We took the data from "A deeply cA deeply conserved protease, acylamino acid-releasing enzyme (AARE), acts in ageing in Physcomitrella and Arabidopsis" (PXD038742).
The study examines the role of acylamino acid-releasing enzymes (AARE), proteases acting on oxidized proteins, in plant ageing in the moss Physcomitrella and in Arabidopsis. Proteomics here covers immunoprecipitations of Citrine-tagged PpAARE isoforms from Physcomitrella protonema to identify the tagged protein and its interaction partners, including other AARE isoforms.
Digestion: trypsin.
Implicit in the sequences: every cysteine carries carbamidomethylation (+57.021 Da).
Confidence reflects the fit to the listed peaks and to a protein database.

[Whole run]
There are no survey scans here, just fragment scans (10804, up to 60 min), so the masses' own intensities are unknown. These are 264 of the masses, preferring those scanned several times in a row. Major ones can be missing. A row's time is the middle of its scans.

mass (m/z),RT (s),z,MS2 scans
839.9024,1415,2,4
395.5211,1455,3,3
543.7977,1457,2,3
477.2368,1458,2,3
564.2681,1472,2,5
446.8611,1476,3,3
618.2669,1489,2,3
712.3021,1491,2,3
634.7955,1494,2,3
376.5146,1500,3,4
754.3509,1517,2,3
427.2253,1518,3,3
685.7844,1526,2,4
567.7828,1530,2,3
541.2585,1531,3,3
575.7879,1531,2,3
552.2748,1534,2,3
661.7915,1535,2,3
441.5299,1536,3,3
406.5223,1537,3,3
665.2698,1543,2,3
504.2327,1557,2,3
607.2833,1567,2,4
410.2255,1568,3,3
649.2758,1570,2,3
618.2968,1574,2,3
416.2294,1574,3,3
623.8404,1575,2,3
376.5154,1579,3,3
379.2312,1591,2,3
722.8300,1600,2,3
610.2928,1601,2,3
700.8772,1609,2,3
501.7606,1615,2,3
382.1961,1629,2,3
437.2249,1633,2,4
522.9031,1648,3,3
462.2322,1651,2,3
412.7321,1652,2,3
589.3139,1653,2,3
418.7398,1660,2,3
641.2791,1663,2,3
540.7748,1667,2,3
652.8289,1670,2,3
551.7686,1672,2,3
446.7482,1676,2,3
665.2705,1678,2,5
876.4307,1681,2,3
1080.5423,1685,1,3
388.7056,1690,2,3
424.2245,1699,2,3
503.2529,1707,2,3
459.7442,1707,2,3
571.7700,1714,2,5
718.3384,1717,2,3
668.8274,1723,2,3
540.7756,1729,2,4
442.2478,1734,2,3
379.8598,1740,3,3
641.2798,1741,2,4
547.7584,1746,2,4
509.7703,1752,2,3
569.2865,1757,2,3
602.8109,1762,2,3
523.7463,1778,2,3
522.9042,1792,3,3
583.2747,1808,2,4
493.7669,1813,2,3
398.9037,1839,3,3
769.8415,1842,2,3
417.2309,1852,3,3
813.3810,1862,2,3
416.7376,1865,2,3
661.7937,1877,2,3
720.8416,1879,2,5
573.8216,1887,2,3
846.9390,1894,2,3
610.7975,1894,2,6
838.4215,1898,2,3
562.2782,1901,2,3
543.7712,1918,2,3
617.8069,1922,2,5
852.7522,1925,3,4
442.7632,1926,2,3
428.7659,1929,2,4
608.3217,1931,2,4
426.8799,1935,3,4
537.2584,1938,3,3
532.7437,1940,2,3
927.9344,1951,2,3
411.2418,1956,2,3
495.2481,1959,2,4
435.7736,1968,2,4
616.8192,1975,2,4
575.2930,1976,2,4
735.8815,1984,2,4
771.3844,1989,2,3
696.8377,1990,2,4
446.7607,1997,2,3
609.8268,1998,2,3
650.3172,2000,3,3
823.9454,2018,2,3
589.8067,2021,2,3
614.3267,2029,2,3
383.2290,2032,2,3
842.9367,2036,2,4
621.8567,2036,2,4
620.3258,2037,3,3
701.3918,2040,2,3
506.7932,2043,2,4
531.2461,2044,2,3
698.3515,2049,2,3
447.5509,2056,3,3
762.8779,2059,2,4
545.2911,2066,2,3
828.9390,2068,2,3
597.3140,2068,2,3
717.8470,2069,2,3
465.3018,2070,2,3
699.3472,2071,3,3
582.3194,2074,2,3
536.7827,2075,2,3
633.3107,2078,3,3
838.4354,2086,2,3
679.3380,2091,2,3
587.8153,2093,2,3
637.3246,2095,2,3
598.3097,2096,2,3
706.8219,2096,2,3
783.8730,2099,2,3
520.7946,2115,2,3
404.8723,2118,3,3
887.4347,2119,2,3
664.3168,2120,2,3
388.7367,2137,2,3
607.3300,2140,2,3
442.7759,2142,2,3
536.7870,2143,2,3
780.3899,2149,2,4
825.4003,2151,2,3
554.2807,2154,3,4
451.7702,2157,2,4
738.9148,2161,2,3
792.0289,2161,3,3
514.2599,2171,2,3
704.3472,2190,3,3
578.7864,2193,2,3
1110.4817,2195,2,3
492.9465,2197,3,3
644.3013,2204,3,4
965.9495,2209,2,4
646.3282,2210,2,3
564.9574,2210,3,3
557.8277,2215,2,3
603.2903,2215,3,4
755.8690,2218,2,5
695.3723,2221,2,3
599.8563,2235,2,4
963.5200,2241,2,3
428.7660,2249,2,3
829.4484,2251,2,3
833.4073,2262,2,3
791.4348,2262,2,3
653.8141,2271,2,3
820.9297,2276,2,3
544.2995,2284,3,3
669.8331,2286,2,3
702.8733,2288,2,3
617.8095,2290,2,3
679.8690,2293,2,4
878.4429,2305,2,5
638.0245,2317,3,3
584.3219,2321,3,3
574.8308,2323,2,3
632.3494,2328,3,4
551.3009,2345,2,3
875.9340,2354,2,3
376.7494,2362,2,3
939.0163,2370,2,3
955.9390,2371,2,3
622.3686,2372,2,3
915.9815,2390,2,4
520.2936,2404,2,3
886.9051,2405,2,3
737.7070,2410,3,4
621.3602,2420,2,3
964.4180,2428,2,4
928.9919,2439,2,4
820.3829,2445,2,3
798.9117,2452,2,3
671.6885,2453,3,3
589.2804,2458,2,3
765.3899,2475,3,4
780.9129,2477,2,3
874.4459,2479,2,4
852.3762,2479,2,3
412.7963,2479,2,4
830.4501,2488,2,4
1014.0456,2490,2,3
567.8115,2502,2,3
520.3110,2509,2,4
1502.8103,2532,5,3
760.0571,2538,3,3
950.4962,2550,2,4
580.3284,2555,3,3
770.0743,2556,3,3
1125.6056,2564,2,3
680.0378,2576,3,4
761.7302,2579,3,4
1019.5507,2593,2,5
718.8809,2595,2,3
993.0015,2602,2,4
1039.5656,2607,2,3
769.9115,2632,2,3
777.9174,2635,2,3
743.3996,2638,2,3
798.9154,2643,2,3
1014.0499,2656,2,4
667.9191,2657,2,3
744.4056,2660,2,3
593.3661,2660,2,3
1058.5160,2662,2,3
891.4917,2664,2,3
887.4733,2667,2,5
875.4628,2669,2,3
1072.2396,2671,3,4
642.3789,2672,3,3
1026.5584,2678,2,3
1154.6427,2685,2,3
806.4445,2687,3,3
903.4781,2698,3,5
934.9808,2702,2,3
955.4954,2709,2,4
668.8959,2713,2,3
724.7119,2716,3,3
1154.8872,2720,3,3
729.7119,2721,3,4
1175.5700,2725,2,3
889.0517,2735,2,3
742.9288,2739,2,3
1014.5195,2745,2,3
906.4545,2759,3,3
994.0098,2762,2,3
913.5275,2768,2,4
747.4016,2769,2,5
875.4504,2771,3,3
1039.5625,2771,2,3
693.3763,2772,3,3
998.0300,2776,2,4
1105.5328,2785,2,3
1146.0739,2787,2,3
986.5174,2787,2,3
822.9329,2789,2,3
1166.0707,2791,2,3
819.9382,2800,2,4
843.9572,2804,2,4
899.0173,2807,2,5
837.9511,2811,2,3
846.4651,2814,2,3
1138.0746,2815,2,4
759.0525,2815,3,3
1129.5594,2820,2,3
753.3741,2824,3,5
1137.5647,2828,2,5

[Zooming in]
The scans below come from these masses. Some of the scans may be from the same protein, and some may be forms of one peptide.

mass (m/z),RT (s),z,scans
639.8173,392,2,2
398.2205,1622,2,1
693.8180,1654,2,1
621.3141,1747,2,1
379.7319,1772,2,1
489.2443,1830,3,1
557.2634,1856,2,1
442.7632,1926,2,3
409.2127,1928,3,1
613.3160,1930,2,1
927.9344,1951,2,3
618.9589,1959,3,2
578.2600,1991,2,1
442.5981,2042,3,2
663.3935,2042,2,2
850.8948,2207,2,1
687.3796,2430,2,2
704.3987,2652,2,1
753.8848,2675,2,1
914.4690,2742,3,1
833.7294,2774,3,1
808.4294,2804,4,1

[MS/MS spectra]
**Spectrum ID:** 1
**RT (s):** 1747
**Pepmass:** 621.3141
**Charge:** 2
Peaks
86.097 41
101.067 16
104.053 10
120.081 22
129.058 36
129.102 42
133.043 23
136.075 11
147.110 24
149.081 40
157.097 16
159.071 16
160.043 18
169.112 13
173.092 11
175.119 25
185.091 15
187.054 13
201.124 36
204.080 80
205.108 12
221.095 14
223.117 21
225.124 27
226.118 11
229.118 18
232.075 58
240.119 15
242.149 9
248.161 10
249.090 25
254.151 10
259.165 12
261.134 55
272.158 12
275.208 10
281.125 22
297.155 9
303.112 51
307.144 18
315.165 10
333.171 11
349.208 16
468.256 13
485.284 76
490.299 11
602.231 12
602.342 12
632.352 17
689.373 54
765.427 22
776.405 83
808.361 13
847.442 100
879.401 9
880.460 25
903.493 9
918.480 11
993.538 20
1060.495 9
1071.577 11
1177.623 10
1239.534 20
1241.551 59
Peak labels: y2 +KK 275.208, y4 +TN 490.299, y6 +FQ 765.427, y7 +D 880.460, y8 +L 993.538, b2 +M[+15.9949]T 249.090, y1-H2O 129.102, b2-CH4SO 185.091, a2 221.095, immonium L/I 86.097, immonium M 104.053, immonium F 120.081
Leading candidate: M[+15.9949]TLDFQTNKK [good]
Source protein: 40S ribosomal protein S17 (LOC112285098, A0A7I4EE61, Physcomitrium patens)

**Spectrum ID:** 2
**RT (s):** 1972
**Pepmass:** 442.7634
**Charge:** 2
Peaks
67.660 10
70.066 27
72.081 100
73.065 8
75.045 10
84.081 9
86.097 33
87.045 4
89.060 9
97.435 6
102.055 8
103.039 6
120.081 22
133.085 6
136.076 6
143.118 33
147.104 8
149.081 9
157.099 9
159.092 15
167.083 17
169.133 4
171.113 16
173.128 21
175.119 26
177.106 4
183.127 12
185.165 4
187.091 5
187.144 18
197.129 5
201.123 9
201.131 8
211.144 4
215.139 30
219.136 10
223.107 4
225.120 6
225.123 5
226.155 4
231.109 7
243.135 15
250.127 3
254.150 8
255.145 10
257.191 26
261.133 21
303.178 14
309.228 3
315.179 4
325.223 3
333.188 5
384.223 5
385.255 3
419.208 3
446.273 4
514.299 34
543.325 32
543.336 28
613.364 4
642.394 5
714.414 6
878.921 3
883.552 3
Peak labels: y1 +R 175.119, y3 +TG 333.188, y4 +L 446.273, y5 +P 543.325, y6 +V 642.394, b2 +EI 243.135, y3-H2O 315.179, b2-H2O 225.123, a1 102.055, a2 215.139, immonium P 70.066, immonium V 72.081, immonium L/I 86.097
Leading candidate: EIVPLTGR [firm]
Source protein: Hydroperoxide lyase (hpl, Q8L6G1, Physcomitrium patens)

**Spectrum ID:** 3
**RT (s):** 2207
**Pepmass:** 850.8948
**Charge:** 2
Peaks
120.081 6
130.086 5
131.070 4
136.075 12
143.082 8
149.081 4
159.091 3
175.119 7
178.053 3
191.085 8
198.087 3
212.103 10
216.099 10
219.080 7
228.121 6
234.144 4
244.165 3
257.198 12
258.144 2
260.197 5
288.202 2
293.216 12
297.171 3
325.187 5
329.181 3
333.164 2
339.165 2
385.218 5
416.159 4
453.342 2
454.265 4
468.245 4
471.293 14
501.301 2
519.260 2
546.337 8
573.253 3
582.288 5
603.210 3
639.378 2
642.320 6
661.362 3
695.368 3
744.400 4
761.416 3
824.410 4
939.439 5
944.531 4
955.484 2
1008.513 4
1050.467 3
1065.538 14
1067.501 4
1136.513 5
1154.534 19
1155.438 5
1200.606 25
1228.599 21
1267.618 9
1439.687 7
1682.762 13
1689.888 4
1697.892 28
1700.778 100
Peak labels: y2 +SK 234.144, y4 +SF 468.245, y5 +N 582.288, y6 +I 695.368, y7 +E 824.410, y8 +D 939.439, y9 +Q 1067.501, y10 +S 1154.534, y11 +L 1267.618, b2 +SM 219.080, y1-NH3 130.086, y9-NH3 1050.467, y10-H2O 1136.513, b4-H2O 416.159, a2 191.085, prec 1700.778, immonium F 120.081
Leading candidate: SMSQLSQDEINSFSK [firm]
Source protein: Zeta toxin domain-containing protein (LOC112276807, A0A2K1L007, Physcomitrium patens)
Likely also present: RVEPYVTYGYPNLK, 2+, precursor 849.95. Ions: y2 260.197, b3 385.218, y4 471.293, b6 744.400, y8 955.484, b8 1008.513, b9 1065.538, b10 1228.599, b12 1439.687

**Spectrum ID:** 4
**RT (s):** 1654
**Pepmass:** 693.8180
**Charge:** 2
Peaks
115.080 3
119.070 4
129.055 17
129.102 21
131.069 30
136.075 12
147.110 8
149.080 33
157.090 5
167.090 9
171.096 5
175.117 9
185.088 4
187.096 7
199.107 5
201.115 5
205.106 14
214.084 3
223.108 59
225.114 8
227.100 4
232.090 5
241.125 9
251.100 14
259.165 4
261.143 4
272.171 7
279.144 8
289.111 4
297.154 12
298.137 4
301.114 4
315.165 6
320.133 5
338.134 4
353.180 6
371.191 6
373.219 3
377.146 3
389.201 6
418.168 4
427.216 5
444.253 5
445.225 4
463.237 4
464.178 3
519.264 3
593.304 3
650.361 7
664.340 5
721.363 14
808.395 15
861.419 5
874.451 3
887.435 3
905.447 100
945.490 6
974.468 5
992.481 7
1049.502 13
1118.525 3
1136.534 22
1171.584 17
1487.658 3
Peak labels: y1 +R 175.117, y2 +P 272.171, y3 +T 373.219, y4 +A 444.253, y6 +GY 664.340, y7 +G 721.363, y8 +S 808.395, y9 +P 905.447, y10 +S 992.481, y11 +G 1049.502, y12 +S 1136.534, b2 +SY 251.100, b3 +S 338.134, y9-H2O 887.435, y10-H2O 974.468, y12-H2O 1118.525, b4-H2O 377.146, b5-H2O 464.178, a2 223.108, int. TP 199.107, int. SGS-H2O 214.084, int. SGS 232.090, immonium Y 136.075
Leading candidate: SYSGSPSGGYATPR [firm]
Source protein: DUF1517 domain-containing protein (LOC112278023, A0A2K1IB78, Physcomitrium patens)

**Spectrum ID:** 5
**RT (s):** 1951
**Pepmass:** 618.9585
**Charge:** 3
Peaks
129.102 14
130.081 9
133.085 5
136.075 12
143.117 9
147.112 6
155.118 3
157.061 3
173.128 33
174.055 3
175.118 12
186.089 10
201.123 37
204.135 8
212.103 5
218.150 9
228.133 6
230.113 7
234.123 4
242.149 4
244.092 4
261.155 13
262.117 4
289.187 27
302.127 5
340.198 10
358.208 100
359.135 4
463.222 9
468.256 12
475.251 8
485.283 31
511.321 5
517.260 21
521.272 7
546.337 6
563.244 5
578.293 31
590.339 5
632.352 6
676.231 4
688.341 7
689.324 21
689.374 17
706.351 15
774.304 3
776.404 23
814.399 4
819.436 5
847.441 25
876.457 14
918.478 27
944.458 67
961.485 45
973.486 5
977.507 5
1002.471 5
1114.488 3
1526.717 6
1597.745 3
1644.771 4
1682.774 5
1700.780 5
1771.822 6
Peak labels: y1 +K 147.112, y2 +G 204.135, y3 +G 261.155, y4 +P 358.208, y5 +Y 521.272, y6 +G 578.293, y7 +Q 706.351, y8 +L 819.436, y9 +G 876.457, y10 +T 977.507, y16 1682.774, b5 563.244, y1-H2O 129.102, y4-H2O 340.198, y7-NH3 689.324, b7-NH3 774.304, int. PGG 212.103, immonium Y 136.075
Leading candidate: TAENFNNSTGLQGYPGGK [firm]
Source protein: Chlorophyll a-b binding protein, chloroplastic (LOC112288524, A0A2K1LAV5, Physcomitrium patens)

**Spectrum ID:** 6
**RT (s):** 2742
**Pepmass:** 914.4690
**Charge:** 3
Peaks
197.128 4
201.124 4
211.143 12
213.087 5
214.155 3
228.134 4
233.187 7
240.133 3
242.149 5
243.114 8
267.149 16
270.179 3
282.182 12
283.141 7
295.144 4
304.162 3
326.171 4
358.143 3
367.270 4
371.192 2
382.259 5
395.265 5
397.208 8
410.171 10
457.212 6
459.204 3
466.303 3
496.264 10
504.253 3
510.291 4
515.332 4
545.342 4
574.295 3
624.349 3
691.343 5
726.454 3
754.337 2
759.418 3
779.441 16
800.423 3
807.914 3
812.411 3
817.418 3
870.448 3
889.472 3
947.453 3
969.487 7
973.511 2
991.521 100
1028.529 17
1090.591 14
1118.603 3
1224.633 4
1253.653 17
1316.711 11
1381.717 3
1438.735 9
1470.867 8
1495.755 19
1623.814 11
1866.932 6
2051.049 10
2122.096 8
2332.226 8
Peak labels: y2 +ER 304.162, y4 +KL 545.342, y6 +FS 779.441, y8 +PD 991.521, y8++ 496.264, y9 +V 1090.591, y10 +Y 1253.653, y11 +Q 1381.717, y12 +G 1438.735, y13 +G 1495.755, y14 +Q 1623.814, y14++ 812.411, y17 +GSV 1866.932, y18++ +A 969.487, y19 +L 2051.049, y20 +A 2122.096, y22 +PL 2332.226, b2 +FF 295.144, b3 +D 410.171, b6 +PLA 691.343, y8-H2O 973.511, a2 267.149, int. VP 197.128, int. PL 211.143, int. DP 213.087, int. VQ 228.134, int. LAG 242.149, int. PLA 282.182, int. DPL 326.171, int. PLAL 395.265, int. DPLA 397.208, int. PLALA 466.303
Leading candidate: FFDPLALAGSVQGGQYVPDFSKLER [firm]
Source protein: Chlorophyll a-b binding protein, chloroplastic (LOC112288524, A0A2K1LAV5, Physcomitrium patens)

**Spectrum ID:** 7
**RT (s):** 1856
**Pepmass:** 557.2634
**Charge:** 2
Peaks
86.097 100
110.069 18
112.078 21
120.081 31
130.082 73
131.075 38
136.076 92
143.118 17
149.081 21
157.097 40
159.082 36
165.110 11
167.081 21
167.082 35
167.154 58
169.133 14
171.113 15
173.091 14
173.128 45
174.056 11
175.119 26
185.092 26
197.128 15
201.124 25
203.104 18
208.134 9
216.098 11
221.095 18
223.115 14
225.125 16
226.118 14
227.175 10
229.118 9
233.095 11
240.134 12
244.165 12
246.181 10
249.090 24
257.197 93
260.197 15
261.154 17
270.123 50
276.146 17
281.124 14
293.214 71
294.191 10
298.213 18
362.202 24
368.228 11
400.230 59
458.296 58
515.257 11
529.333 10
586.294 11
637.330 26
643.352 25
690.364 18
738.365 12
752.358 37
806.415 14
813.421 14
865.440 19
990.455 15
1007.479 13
Against scan 1, the neutral mass is about 128.10 Da lighter. Shared peaks include that scan's b2. Shifted by that mass: scan 1's y4 to 362.202 (y3 here), y6 to 637.330 (y5 here), y7 to 752.358 (y6 here), y8 to 865.440 (y7 here).
Peak labels: y2 +NK 261.154, y3 +T 362.202, y5 +FQ 637.330, y6 +D 752.358, y7 +L 865.440, b2 +M[+15.9949]T 249.090, b2-CH4SO 185.092, a2 221.095, immonium L/I 86.097, immonium F 120.081
Leading candidate: M[+15.9949]TLDFQTNK [firm]
Source protein: 40S ribosomal protein S17 (LOC112285098, A0A7I4EE61, Physcomitrium patens)

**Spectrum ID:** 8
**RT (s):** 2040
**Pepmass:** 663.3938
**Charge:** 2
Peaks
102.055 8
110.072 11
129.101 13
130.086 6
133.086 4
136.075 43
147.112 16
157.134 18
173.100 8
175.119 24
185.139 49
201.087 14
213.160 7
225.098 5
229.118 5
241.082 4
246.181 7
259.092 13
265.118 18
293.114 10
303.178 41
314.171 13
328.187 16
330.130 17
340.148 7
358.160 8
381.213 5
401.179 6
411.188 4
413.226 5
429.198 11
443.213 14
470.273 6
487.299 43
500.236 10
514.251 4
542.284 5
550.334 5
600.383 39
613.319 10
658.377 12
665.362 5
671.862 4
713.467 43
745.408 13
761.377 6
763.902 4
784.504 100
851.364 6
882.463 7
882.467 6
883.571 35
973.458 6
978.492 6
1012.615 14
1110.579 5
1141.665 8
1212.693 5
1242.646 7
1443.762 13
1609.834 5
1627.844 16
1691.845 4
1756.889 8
Peak labels: y1 +R 175.119, y4 +PSK 487.299, y5 +I 600.383, y6 +I 713.467, y7 +A 784.504, y8 +V 883.571, y9 +E 1012.615, y10 +E 1141.665, y11 +A 1212.693, b3 +IAE 314.171, b4 +E 443.213, b5 +V 542.284, b6 +A 613.319, y4-NH3 470.273, a2 157.134, int. AE 201.087, int. EV 229.118, int. EE-H2O 241.082, int. EE 259.092, int. AEE 330.130, int. EEV-H2O 340.148, int. EEV 358.160, int. AEEV 429.198, immonium E 102.055
Leading candidate: IAEEVAIIPSKR [firm]
Source protein: 40S ribosomal protein S17 (LOC112285098, A0A7I4EE61, Physcomitrium patens)

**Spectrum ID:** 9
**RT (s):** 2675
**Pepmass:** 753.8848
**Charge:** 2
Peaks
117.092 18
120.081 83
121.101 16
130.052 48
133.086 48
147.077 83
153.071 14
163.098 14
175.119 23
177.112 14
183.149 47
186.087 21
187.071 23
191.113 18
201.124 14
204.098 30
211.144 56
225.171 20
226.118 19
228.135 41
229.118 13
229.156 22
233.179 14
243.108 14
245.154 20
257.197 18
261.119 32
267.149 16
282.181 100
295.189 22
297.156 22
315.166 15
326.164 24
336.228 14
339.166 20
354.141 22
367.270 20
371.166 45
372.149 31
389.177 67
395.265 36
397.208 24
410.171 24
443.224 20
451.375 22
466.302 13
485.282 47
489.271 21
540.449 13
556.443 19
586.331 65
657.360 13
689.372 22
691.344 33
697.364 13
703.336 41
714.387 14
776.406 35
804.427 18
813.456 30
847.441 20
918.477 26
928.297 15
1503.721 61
Relative to scan 6, the neutral mass is about 1234.63 Da lighter. The peaks in common include scan 6's b3 and b6. Shifted by that mass: that scan's y12 to 204.098 (y2 here), y13 to 261.119 (y3 here), y14 to 389.177 (y4 here).
Peak labels: y1 +Q 147.077, y2 +G 204.098, y3 +G 261.119, y4 +Q 389.177, y8 703.336, b3 +FFD 410.171, b6 +PLA 691.344, b7 +L 804.427, y1-NH3 130.052, y2-H2O 186.087, y2-NH3 187.071, y3-H2O 243.108, y4-H2O 371.166, y4-NH3 372.149, a2 267.149, int. PLA 282.181, int. SVQ-H2O 297.156, int. SVQ 315.166, int. PLAL 395.265, int. DPLA 397.208, int. PLALA 466.302, immonium F 120.081
Leading candidate: FFDPLALAGSVQGGQ [firm]
Source protein: Chlorophyll a-b binding protein, chloroplastic (LOC112288524, A0A2K1LAV5, Physcomitrium patens)

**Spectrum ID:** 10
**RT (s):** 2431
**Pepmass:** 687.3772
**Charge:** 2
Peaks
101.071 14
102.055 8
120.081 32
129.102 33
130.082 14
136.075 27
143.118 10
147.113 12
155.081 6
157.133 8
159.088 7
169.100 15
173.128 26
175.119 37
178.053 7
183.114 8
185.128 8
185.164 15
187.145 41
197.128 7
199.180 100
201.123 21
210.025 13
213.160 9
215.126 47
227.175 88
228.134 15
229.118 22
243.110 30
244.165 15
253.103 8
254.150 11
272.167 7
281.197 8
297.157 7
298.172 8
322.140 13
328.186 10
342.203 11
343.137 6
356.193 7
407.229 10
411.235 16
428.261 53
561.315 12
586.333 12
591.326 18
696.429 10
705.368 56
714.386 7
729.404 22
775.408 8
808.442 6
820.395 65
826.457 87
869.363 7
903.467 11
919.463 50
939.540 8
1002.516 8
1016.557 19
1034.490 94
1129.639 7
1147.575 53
Peak labels: y1 +R 175.119, y4 +PGV 428.261, y5 +Y 591.326, y6 +N 705.368, y7 +D 820.395, y8 +V 919.463, y9 +D 1034.490, y10 +I 1147.575, b2 +LL 227.175, y4-NH3 411.235, a2 199.180, int. PG 155.081, int. ID-CO 201.123, int. ID 229.118, int. PGV 254.150, int. IDV 328.186, int. LID 342.203, immonium Y 136.075
Leading candidate: LLIDVDNYPGVR [firm]
Source protein: Zeta toxin domain-containing protein (LOC112276807, A0A2K1L007, Physcomitrium patens)

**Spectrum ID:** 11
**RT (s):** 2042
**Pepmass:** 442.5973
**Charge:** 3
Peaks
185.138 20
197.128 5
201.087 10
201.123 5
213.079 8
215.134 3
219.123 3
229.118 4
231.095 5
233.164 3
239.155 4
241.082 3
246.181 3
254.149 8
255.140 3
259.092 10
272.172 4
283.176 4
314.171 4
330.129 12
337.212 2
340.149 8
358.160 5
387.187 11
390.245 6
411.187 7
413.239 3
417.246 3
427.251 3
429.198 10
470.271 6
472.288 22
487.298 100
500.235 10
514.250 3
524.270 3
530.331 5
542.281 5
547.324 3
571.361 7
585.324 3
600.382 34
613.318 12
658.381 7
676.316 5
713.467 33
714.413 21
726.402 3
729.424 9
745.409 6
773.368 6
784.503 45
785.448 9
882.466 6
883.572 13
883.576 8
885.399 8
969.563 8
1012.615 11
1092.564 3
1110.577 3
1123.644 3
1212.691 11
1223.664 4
The same neutral mass as scan 8, at another charge and at about the same time. The peaks in common include that scan's b6, y4, y5, y6, y7, y8, y9 and y11.
Peak labels: y3 +SKR 390.245, y4 +P 487.298, y5 +I 600.382, y6 +I 713.467, y7 +A 784.503, y8 +V 883.572, y9 +E 1012.615, y11 +AE 1212.691, b3 +IAE 314.171, b5 +EV 542.281, b6 +A 613.318, b7 +I 726.402, y4-NH3 470.271, y10-H2O 1123.644, b5-H2O 524.270, a6 585.324, int. AE 201.087, int. EV-CO 201.123, int. EV 229.118, int. EE-H2O 241.082, int. EE 259.092, int. AEE 330.129, int. EEV-H2O 340.149, int. EEV 358.160, int. EVAI 413.239, int. AEEV 429.198
Leading candidate: IAEEVAIIPSKR [firm]
Source protein: 40S ribosomal protein S17 (LOC112285098, A0A7I4EE61, Physcomitrium patens)
Likely also present: VIDLHSPSEVVK, 3+, precursor 441.58. Ions: y2 246.181, y7 745.409, y8 882.466, y10 1110.577, y11 1223.664

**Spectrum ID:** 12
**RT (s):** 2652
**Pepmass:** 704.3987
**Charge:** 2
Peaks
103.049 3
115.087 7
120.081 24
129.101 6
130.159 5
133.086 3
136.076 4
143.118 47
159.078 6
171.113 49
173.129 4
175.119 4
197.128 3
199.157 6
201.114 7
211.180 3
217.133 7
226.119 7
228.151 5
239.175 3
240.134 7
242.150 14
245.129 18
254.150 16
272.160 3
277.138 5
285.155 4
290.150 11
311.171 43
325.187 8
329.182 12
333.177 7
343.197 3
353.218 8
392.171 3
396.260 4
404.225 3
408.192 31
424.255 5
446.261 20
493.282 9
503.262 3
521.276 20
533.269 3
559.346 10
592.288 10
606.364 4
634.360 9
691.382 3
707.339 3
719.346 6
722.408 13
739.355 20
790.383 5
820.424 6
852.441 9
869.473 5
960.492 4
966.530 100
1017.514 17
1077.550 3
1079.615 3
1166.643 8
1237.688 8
Peak labels: y3 +GEK 333.177, y4 +L 446.261, y5 +I 559.346, y6 +Y 722.408, y7 +F 869.473, y8 +P 966.530, y9 +I 1079.615, y10 +S 1166.643, y11 +A 1237.688, b2 +AV 171.113, b3 +A 242.150, b4 +S 329.182, y1-H2O 129.101, b4-H2O 311.171, b5-H2O 424.255, a2 143.118, int. AS 159.078, int. PF-CO 217.133, int. PF 245.129, int. ASI-H2O 254.150, int. ASI 272.160, int. PFY 408.192, int. IPFY 521.276, int. PFYIL 634.360, int. PFYILG 691.382, immonium F 120.081, immonium Y 136.076
Leading candidate: AVASIPFYILGEK [firm]
Source protein: AP-5 complex subunit zeta-1 (LOC112276634, A0A2K1IGI6, Physcomitrium patens)
Likely also present: VANIFEEETPQIFSLCGR, 3+, precursor 704.01. Ions: y1 175.119, b3 285.155, y3 392.171, y5 592.288, y6 739.355, y7 852.441, y9 1077.550

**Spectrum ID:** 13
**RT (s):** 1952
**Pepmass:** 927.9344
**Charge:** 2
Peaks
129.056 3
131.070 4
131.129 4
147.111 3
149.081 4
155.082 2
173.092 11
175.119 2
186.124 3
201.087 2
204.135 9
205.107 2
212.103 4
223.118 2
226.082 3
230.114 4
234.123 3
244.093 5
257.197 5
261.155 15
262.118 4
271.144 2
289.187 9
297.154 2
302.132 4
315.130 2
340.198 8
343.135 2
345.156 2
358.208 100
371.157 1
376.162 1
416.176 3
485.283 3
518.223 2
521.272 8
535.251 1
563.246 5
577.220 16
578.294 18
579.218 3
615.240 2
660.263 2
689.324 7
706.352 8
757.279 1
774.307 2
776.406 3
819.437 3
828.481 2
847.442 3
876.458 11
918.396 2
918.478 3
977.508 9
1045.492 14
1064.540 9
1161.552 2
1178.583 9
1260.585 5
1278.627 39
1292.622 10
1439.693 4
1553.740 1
The same neutral mass as scan 5, at another charge and at about the same time. The peaks in common include that scan's y3, y4, y5, y6, y7, y8, y9 and y10.
Peak labels: y1 +K 147.111, y2 +G 204.135, y3 +G 261.155, y4 +P 358.208, y5 +Y 521.272, y6 +G 578.294, y7 +Q 706.352, y8 +L 819.437, y9 +G 876.458, y10 +T 977.508, y11 +S 1064.540, y12 +N 1178.583, y13 +N 1292.622, y14 +F 1439.693, y15 +N 1553.740, b2 +TA 173.092, b3 +E 302.132, b4 +N 416.176, b5 +F 563.246, y2-H2O 186.124, y4-H2O 340.198, y7-NH3 689.324, y12-NH3 1161.552, b2-H2O 155.082, b6-NH3 660.263, b7-NH3 774.307, a5 535.251, int. AE 201.087, int. PGG 212.103, int. EN-H2O 226.082, int. NF-CO 234.123, int. EN 244.093, int. NF 262.118, int. AEN 315.130, int. NFN 376.162
Leading candidate: TAENFNNSTGLQGYPGGK [firm]
Source protein: Chlorophyll a-b binding protein, chloroplastic (LOC112288524, A0A2K1LAV5, Physcomitrium patens)

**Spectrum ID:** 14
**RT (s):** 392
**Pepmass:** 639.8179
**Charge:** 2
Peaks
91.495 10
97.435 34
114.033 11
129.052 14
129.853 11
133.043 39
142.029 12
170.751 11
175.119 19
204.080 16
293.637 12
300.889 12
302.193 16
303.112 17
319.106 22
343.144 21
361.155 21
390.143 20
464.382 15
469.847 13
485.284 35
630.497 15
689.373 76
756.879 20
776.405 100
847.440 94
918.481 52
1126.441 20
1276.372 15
Peak labels: no ion series assigned
Leading candidate: no peptide assigned

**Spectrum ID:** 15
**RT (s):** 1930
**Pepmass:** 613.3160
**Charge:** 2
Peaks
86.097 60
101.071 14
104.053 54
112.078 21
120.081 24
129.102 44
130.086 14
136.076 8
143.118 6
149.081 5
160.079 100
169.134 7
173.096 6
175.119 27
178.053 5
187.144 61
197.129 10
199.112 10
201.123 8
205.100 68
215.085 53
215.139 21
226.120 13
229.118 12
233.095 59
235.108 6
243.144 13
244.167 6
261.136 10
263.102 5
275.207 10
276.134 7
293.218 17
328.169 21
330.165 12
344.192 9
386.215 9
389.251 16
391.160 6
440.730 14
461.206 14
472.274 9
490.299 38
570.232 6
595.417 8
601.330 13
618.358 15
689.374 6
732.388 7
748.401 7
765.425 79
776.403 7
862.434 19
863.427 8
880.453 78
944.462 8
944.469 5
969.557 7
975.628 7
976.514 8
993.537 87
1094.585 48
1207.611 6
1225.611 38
Compared with scan 1, the neutral mass is about 16.00 Da lighter. The peaks in common include that scan's y2, y4, y6, y7 and y8. Shifted by that mass: that scan's b2 to 233.095.
Peak labels: y2 +KK 275.207, y3 +N 389.251, y4 +T 490.299, y5 +Q 618.358, y6 +F 765.425, y7 +D 880.453, y7++ 440.730, y8 +L 993.537, y9 +T 1094.585, b2 +MT 233.095, b4 +LD 461.206, y1-H2O 129.102, y1-NH3 130.086, y5-NH3 601.330, y6-NH3 748.401, y7-H2O 862.434, y7-NH3 863.427, y8-NH3 976.514, b2-H2O 215.085, b3-H2O 328.169, a2 205.100, int. TL-CO 187.144, int. TL-H2O 197.129, int. LD-CO 201.123, int. TL 215.139, int. LD 229.118, int. DF-CO 235.108, int. NK 243.144, int. DF 263.102, int. FQ 276.134, int. TLD 330.165, int. TNK 344.192, int. DFQ 391.160, immonium L/I 86.097, immonium Q 101.071, immonium M 104.053, immonium F 120.081
Leading candidate: MTLDFQTNKK [firm]
Source protein: 40S ribosomal protein S17 (LOC112285098, A0A7I4EE61, Physcomitrium patens)

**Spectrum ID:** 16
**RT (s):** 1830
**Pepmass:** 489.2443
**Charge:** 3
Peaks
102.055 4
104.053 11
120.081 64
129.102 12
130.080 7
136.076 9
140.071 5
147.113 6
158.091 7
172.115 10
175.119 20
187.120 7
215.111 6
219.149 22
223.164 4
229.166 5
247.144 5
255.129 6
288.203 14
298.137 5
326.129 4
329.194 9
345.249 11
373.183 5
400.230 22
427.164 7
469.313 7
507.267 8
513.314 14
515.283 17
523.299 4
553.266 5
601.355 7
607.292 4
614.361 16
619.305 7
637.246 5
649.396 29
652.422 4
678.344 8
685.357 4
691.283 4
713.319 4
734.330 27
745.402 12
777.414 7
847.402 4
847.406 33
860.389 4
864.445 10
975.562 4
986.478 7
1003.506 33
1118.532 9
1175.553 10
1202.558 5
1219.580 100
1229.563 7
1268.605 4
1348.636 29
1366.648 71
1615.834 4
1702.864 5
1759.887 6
Peak labels: y1 +R 175.119, y4 +FNA 507.267, y7 +PNE 847.406, y8 +R 1003.506, y9 +D 1118.532, y10 +T 1219.580, y11 +F 1366.648, b2 +VF 247.144, y1-NH3 158.091, y8-NH3 986.478, y11-H2O 1348.636, b10-H2O 1202.558, a2 219.149, int. TDR 373.183, immonium E 102.055, immonium F 120.081
Leading candidate: VFTDRPNEFNAR [firm]
Source protein: Hydroperoxide lyase (hpl, Q8L6G1, Physcomitrium patens)
Likely also present: ISVYPAEAK, 2+, precursor 489.27. Ions: y1 147.113, y5 515.283, y6 678.344, y7 777.414, y8 864.445

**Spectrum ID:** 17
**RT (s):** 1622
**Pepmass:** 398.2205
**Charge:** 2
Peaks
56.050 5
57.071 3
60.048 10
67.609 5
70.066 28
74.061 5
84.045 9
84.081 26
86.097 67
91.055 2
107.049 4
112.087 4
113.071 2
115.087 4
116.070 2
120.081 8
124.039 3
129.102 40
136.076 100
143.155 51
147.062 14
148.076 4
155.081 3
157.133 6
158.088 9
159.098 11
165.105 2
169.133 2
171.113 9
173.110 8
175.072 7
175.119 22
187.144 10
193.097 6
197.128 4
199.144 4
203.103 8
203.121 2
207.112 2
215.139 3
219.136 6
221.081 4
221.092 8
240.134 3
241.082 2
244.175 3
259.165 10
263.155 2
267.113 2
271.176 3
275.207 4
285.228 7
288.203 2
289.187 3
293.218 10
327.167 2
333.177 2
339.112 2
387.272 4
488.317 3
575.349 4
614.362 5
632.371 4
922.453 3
Peak labels: y1 +R 175.119, y2 +I 288.203, y3 +V 387.272, y4 +T 488.317, y5 +S 575.349, y6 +G 632.371, b2 +YG 221.092, y2-NH3 271.176, y6-H2O 614.362, a2 193.097, immonium T 74.061, immonium L/I 86.097, immonium R-NH3 112.087, immonium Y 136.076
Leading candidate: YGSTVIR [firm]
Source protein: Hydroperoxide lyase (hpl, Q8L6G1, Physcomitrium patens)

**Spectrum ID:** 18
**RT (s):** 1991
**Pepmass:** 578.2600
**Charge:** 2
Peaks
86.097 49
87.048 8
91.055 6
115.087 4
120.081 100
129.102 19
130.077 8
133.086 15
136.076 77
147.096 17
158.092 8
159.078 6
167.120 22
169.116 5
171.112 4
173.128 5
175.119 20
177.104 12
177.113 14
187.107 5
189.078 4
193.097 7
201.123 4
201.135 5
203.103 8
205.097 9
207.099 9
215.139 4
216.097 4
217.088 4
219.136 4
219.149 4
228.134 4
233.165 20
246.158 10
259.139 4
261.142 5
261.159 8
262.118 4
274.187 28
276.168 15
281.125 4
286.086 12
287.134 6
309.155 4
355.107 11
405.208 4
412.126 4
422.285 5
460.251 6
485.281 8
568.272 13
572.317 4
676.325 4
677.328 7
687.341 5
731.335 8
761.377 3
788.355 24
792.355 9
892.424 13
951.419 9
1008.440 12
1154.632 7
Peak labels: y1 +R 175.119, y2 +T 276.168, y3 +E 405.208, y4 +Y 568.272, y5 +Y 731.335, y6 +G 788.355, y7 +Y 951.419, y8 +G 1008.440, b2 +FG 205.097, y1-NH3 158.092, y2-NH3 259.139, a2 177.104, immonium F 120.081, immonium Y 136.076
Leading candidate: FGYGYYETR [firm]
Source protein: GH16 domain-containing protein (PHYPA_001191, A0A2K1L9R2, Physcomitrium patens)

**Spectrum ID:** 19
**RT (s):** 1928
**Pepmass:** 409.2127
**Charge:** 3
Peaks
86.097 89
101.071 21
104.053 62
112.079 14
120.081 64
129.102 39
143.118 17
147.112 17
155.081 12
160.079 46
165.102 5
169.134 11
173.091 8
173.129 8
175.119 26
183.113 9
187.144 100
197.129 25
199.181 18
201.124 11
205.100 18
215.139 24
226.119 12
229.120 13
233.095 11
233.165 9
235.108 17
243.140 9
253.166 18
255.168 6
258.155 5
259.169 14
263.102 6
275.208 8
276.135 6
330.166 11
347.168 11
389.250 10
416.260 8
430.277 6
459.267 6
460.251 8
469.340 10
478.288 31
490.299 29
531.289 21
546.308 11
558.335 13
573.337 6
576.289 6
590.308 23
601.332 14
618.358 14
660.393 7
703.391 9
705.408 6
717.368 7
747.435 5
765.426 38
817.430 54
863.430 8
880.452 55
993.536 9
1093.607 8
Same neutral mass as scan 15, at another charge and at about the same time. Recurring here: scan 15's b2, y2, y3, y4, y5, y6, y7 and y8.
Peak labels: y1 +K 147.112, y2 +K 275.208, y3 +N 389.250, y4 +T 490.299, y5 +Q 618.358, y6 +F 765.426, y7 +D 880.452, y8 +L 993.536, b2 +MT 233.095, y1-H2O 129.102, y5-NH3 601.332, y7-NH3 863.430, a2 205.100, int. TLD 330.166, immonium L/I 86.097, immonium Q 101.071, immonium M 104.053, immonium F 120.081
Leading candidate: MTLDFQTNKK [firm]
Source protein: 40S ribosomal protein S17 (LOC112285098, A0A7I4EE61, Physcomitrium patens)

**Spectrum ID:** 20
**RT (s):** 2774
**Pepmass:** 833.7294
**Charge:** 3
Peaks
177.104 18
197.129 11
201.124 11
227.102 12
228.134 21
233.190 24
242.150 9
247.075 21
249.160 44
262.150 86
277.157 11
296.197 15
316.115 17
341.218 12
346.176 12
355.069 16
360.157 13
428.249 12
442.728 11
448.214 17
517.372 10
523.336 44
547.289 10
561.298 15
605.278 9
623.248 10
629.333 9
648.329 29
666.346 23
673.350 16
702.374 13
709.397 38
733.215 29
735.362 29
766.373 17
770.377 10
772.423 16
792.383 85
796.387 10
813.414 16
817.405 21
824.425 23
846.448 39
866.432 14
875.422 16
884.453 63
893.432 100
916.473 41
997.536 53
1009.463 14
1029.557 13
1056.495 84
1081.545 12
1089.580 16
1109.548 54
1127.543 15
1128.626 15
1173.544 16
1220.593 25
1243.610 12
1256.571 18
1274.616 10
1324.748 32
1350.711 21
Peak labels: y2 +SR 262.150, y4 +AD 448.214, y5 +I 561.298, y6 +S 648.329, y7 +S 735.362, y8 +G 792.383, y9 +T 893.432, y10 +Y 1056.495, y12 +EA 1256.571, b7 666.346, b8 +F 813.414, b9 +A 884.453, b10 +L 997.536, b12 +MD 1243.610, y9-H2O 875.422, b9-H2O 866.432, a3 228.134, int. SI 201.124, int. PE 227.102, int. MD 247.075, int. DEA 316.115, int. LMD 360.157, int. PEALFA 629.333
Leading candidate: SPAPEALFALMDEAYTGSSIADSR [firm]
Source protein: AP-5 complex subunit zeta-1 (LOC112276634, A0A2K1IGI6, Physcomitrium patens)

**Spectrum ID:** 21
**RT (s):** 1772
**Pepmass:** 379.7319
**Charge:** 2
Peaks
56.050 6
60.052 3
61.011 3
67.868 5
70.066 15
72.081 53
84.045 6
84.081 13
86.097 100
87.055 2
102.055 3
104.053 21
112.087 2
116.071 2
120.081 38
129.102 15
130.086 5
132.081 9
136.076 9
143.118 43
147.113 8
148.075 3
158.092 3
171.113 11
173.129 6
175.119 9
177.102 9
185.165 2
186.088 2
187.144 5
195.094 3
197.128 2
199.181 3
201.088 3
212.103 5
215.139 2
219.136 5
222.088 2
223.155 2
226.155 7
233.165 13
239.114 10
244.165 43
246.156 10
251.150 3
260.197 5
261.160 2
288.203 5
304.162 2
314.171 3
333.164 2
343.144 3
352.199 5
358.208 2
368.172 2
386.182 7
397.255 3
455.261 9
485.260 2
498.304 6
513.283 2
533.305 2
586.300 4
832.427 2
Peak labels: no ion series assigned
Leading candidate: not identified

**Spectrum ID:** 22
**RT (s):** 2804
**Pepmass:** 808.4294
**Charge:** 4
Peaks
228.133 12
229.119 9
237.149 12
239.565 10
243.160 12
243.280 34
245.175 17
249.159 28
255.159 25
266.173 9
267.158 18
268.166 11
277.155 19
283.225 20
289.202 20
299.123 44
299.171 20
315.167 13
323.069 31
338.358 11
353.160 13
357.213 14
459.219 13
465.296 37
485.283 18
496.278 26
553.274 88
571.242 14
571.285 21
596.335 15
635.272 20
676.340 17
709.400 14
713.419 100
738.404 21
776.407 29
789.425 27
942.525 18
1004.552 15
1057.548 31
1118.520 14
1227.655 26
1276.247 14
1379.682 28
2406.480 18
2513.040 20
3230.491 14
Peak labels: no ion series assigned
Leading candidate: no reliable match

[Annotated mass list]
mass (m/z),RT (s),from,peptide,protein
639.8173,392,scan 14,no label,-
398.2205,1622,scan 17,YGSTVIR,hpl
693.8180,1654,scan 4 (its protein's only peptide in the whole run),SYSGSPSGGYATPR,DUF1517 domain-containing protein (A0A2K1IB78) (rests on one peptide)
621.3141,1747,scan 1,M[+15.9949]TLDFQTNKK,40S ribosomal protein S17 (A0A7I4EE61)
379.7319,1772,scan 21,no label,-
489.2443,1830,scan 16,VFTDRPNEFNAR,hpl
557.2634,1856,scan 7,M[+15.9949]TLDFQTNK,40S ribosomal protein S17 (A0A7I4EE61)
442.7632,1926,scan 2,EIVPLTGR,hpl
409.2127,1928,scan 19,MTLDFQTNKK,40S ribosomal protein S17 (A0A7I4EE61)
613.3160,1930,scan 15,MTLDFQTNKK,40S ribosomal protein S17 (A0A7I4EE61)
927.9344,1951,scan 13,TAENFNNSTGLQGYPGGK,"Chlorophyll a-b binding protein, chloroplastic (A0A2K1LAV5)"
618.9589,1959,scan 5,TAENFNNSTGLQGYPGGK,"Chlorophyll a-b binding protein, chloroplastic (A0A2K1LAV5)"
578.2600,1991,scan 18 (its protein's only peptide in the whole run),FGYGYYETR,GH16 domain-containing protein (A0A2K1L9R2) (rests on one peptide)
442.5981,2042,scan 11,IAEEVAIIPSKR,40S ribosomal protein S17 (A0A7I4EE61)
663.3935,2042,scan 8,IAEEVAIIPSKR,40S ribosomal protein S17 (A0A7I4EE61)
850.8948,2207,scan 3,SMSQLSQDEINSFSK,Zeta toxin domain-containing protein (A0A2K1L007)
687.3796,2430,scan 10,LLIDVDNYPGVR,Zeta toxin domain-containing protein (A0A2K1L007)
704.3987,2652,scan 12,AVASIPFYILGEK,AP-5 complex subunit zeta-1 (A0A2K1IGI6)
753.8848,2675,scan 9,FFDPLALAGSVQGGQ,"Chlorophyll a-b binding protein, chloroplastic (A0A2K1LAV5)"
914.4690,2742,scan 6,FFDPLALAGSVQGGQYVPDFSKLER,"Chlorophyll a-b binding protein, chloroplastic (A0A2K1LAV5)"
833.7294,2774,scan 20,SPAPEALFALMDEAYTGSSIADSR,AP-5 complex subunit zeta-1 (A0A2K1IGI6)
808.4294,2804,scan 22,no label,-

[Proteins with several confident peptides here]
- Scans 1, 7, 8, 11, 15 and 19: 3 peptides of 40S ribosomal protein S17 (LOC112285098, A0A7I4EE61, Physcomitrium patens). These scans cover residues 47-68 of its 167 residues.
- Scans 2, 16 and 17: 3 peptides of Hydroperoxide lyase (hpl, Q8L6G1, Physcomitrium patens). These scans cover residues 107-113, 446-457 and 493-500 of its 532 residues.
- Scans 3 and 10: 2 peptides of Zeta toxin domain-containing protein (LOC112276807, A0A2K1L007, Physcomitrium patens). These scans cover residues 447-458 and 520-534 of its 534 residues.
- Scans 5, 6, 9 and 13: 3 peptides of Chlorophyll a-b binding protein, chloroplastic (LOC112288524, A0A2K1LAV5, Physcomitrium patens). These scans cover residues 187-229 of its 264 residues.
- Scans 12 and 20: 2 peptides of AP-5 complex subunit zeta-1 (LOC112276634, A0A2K1IGI6, Physcomitrium patens). These scans cover residues 222-245 and 540-552 of its 570 residues.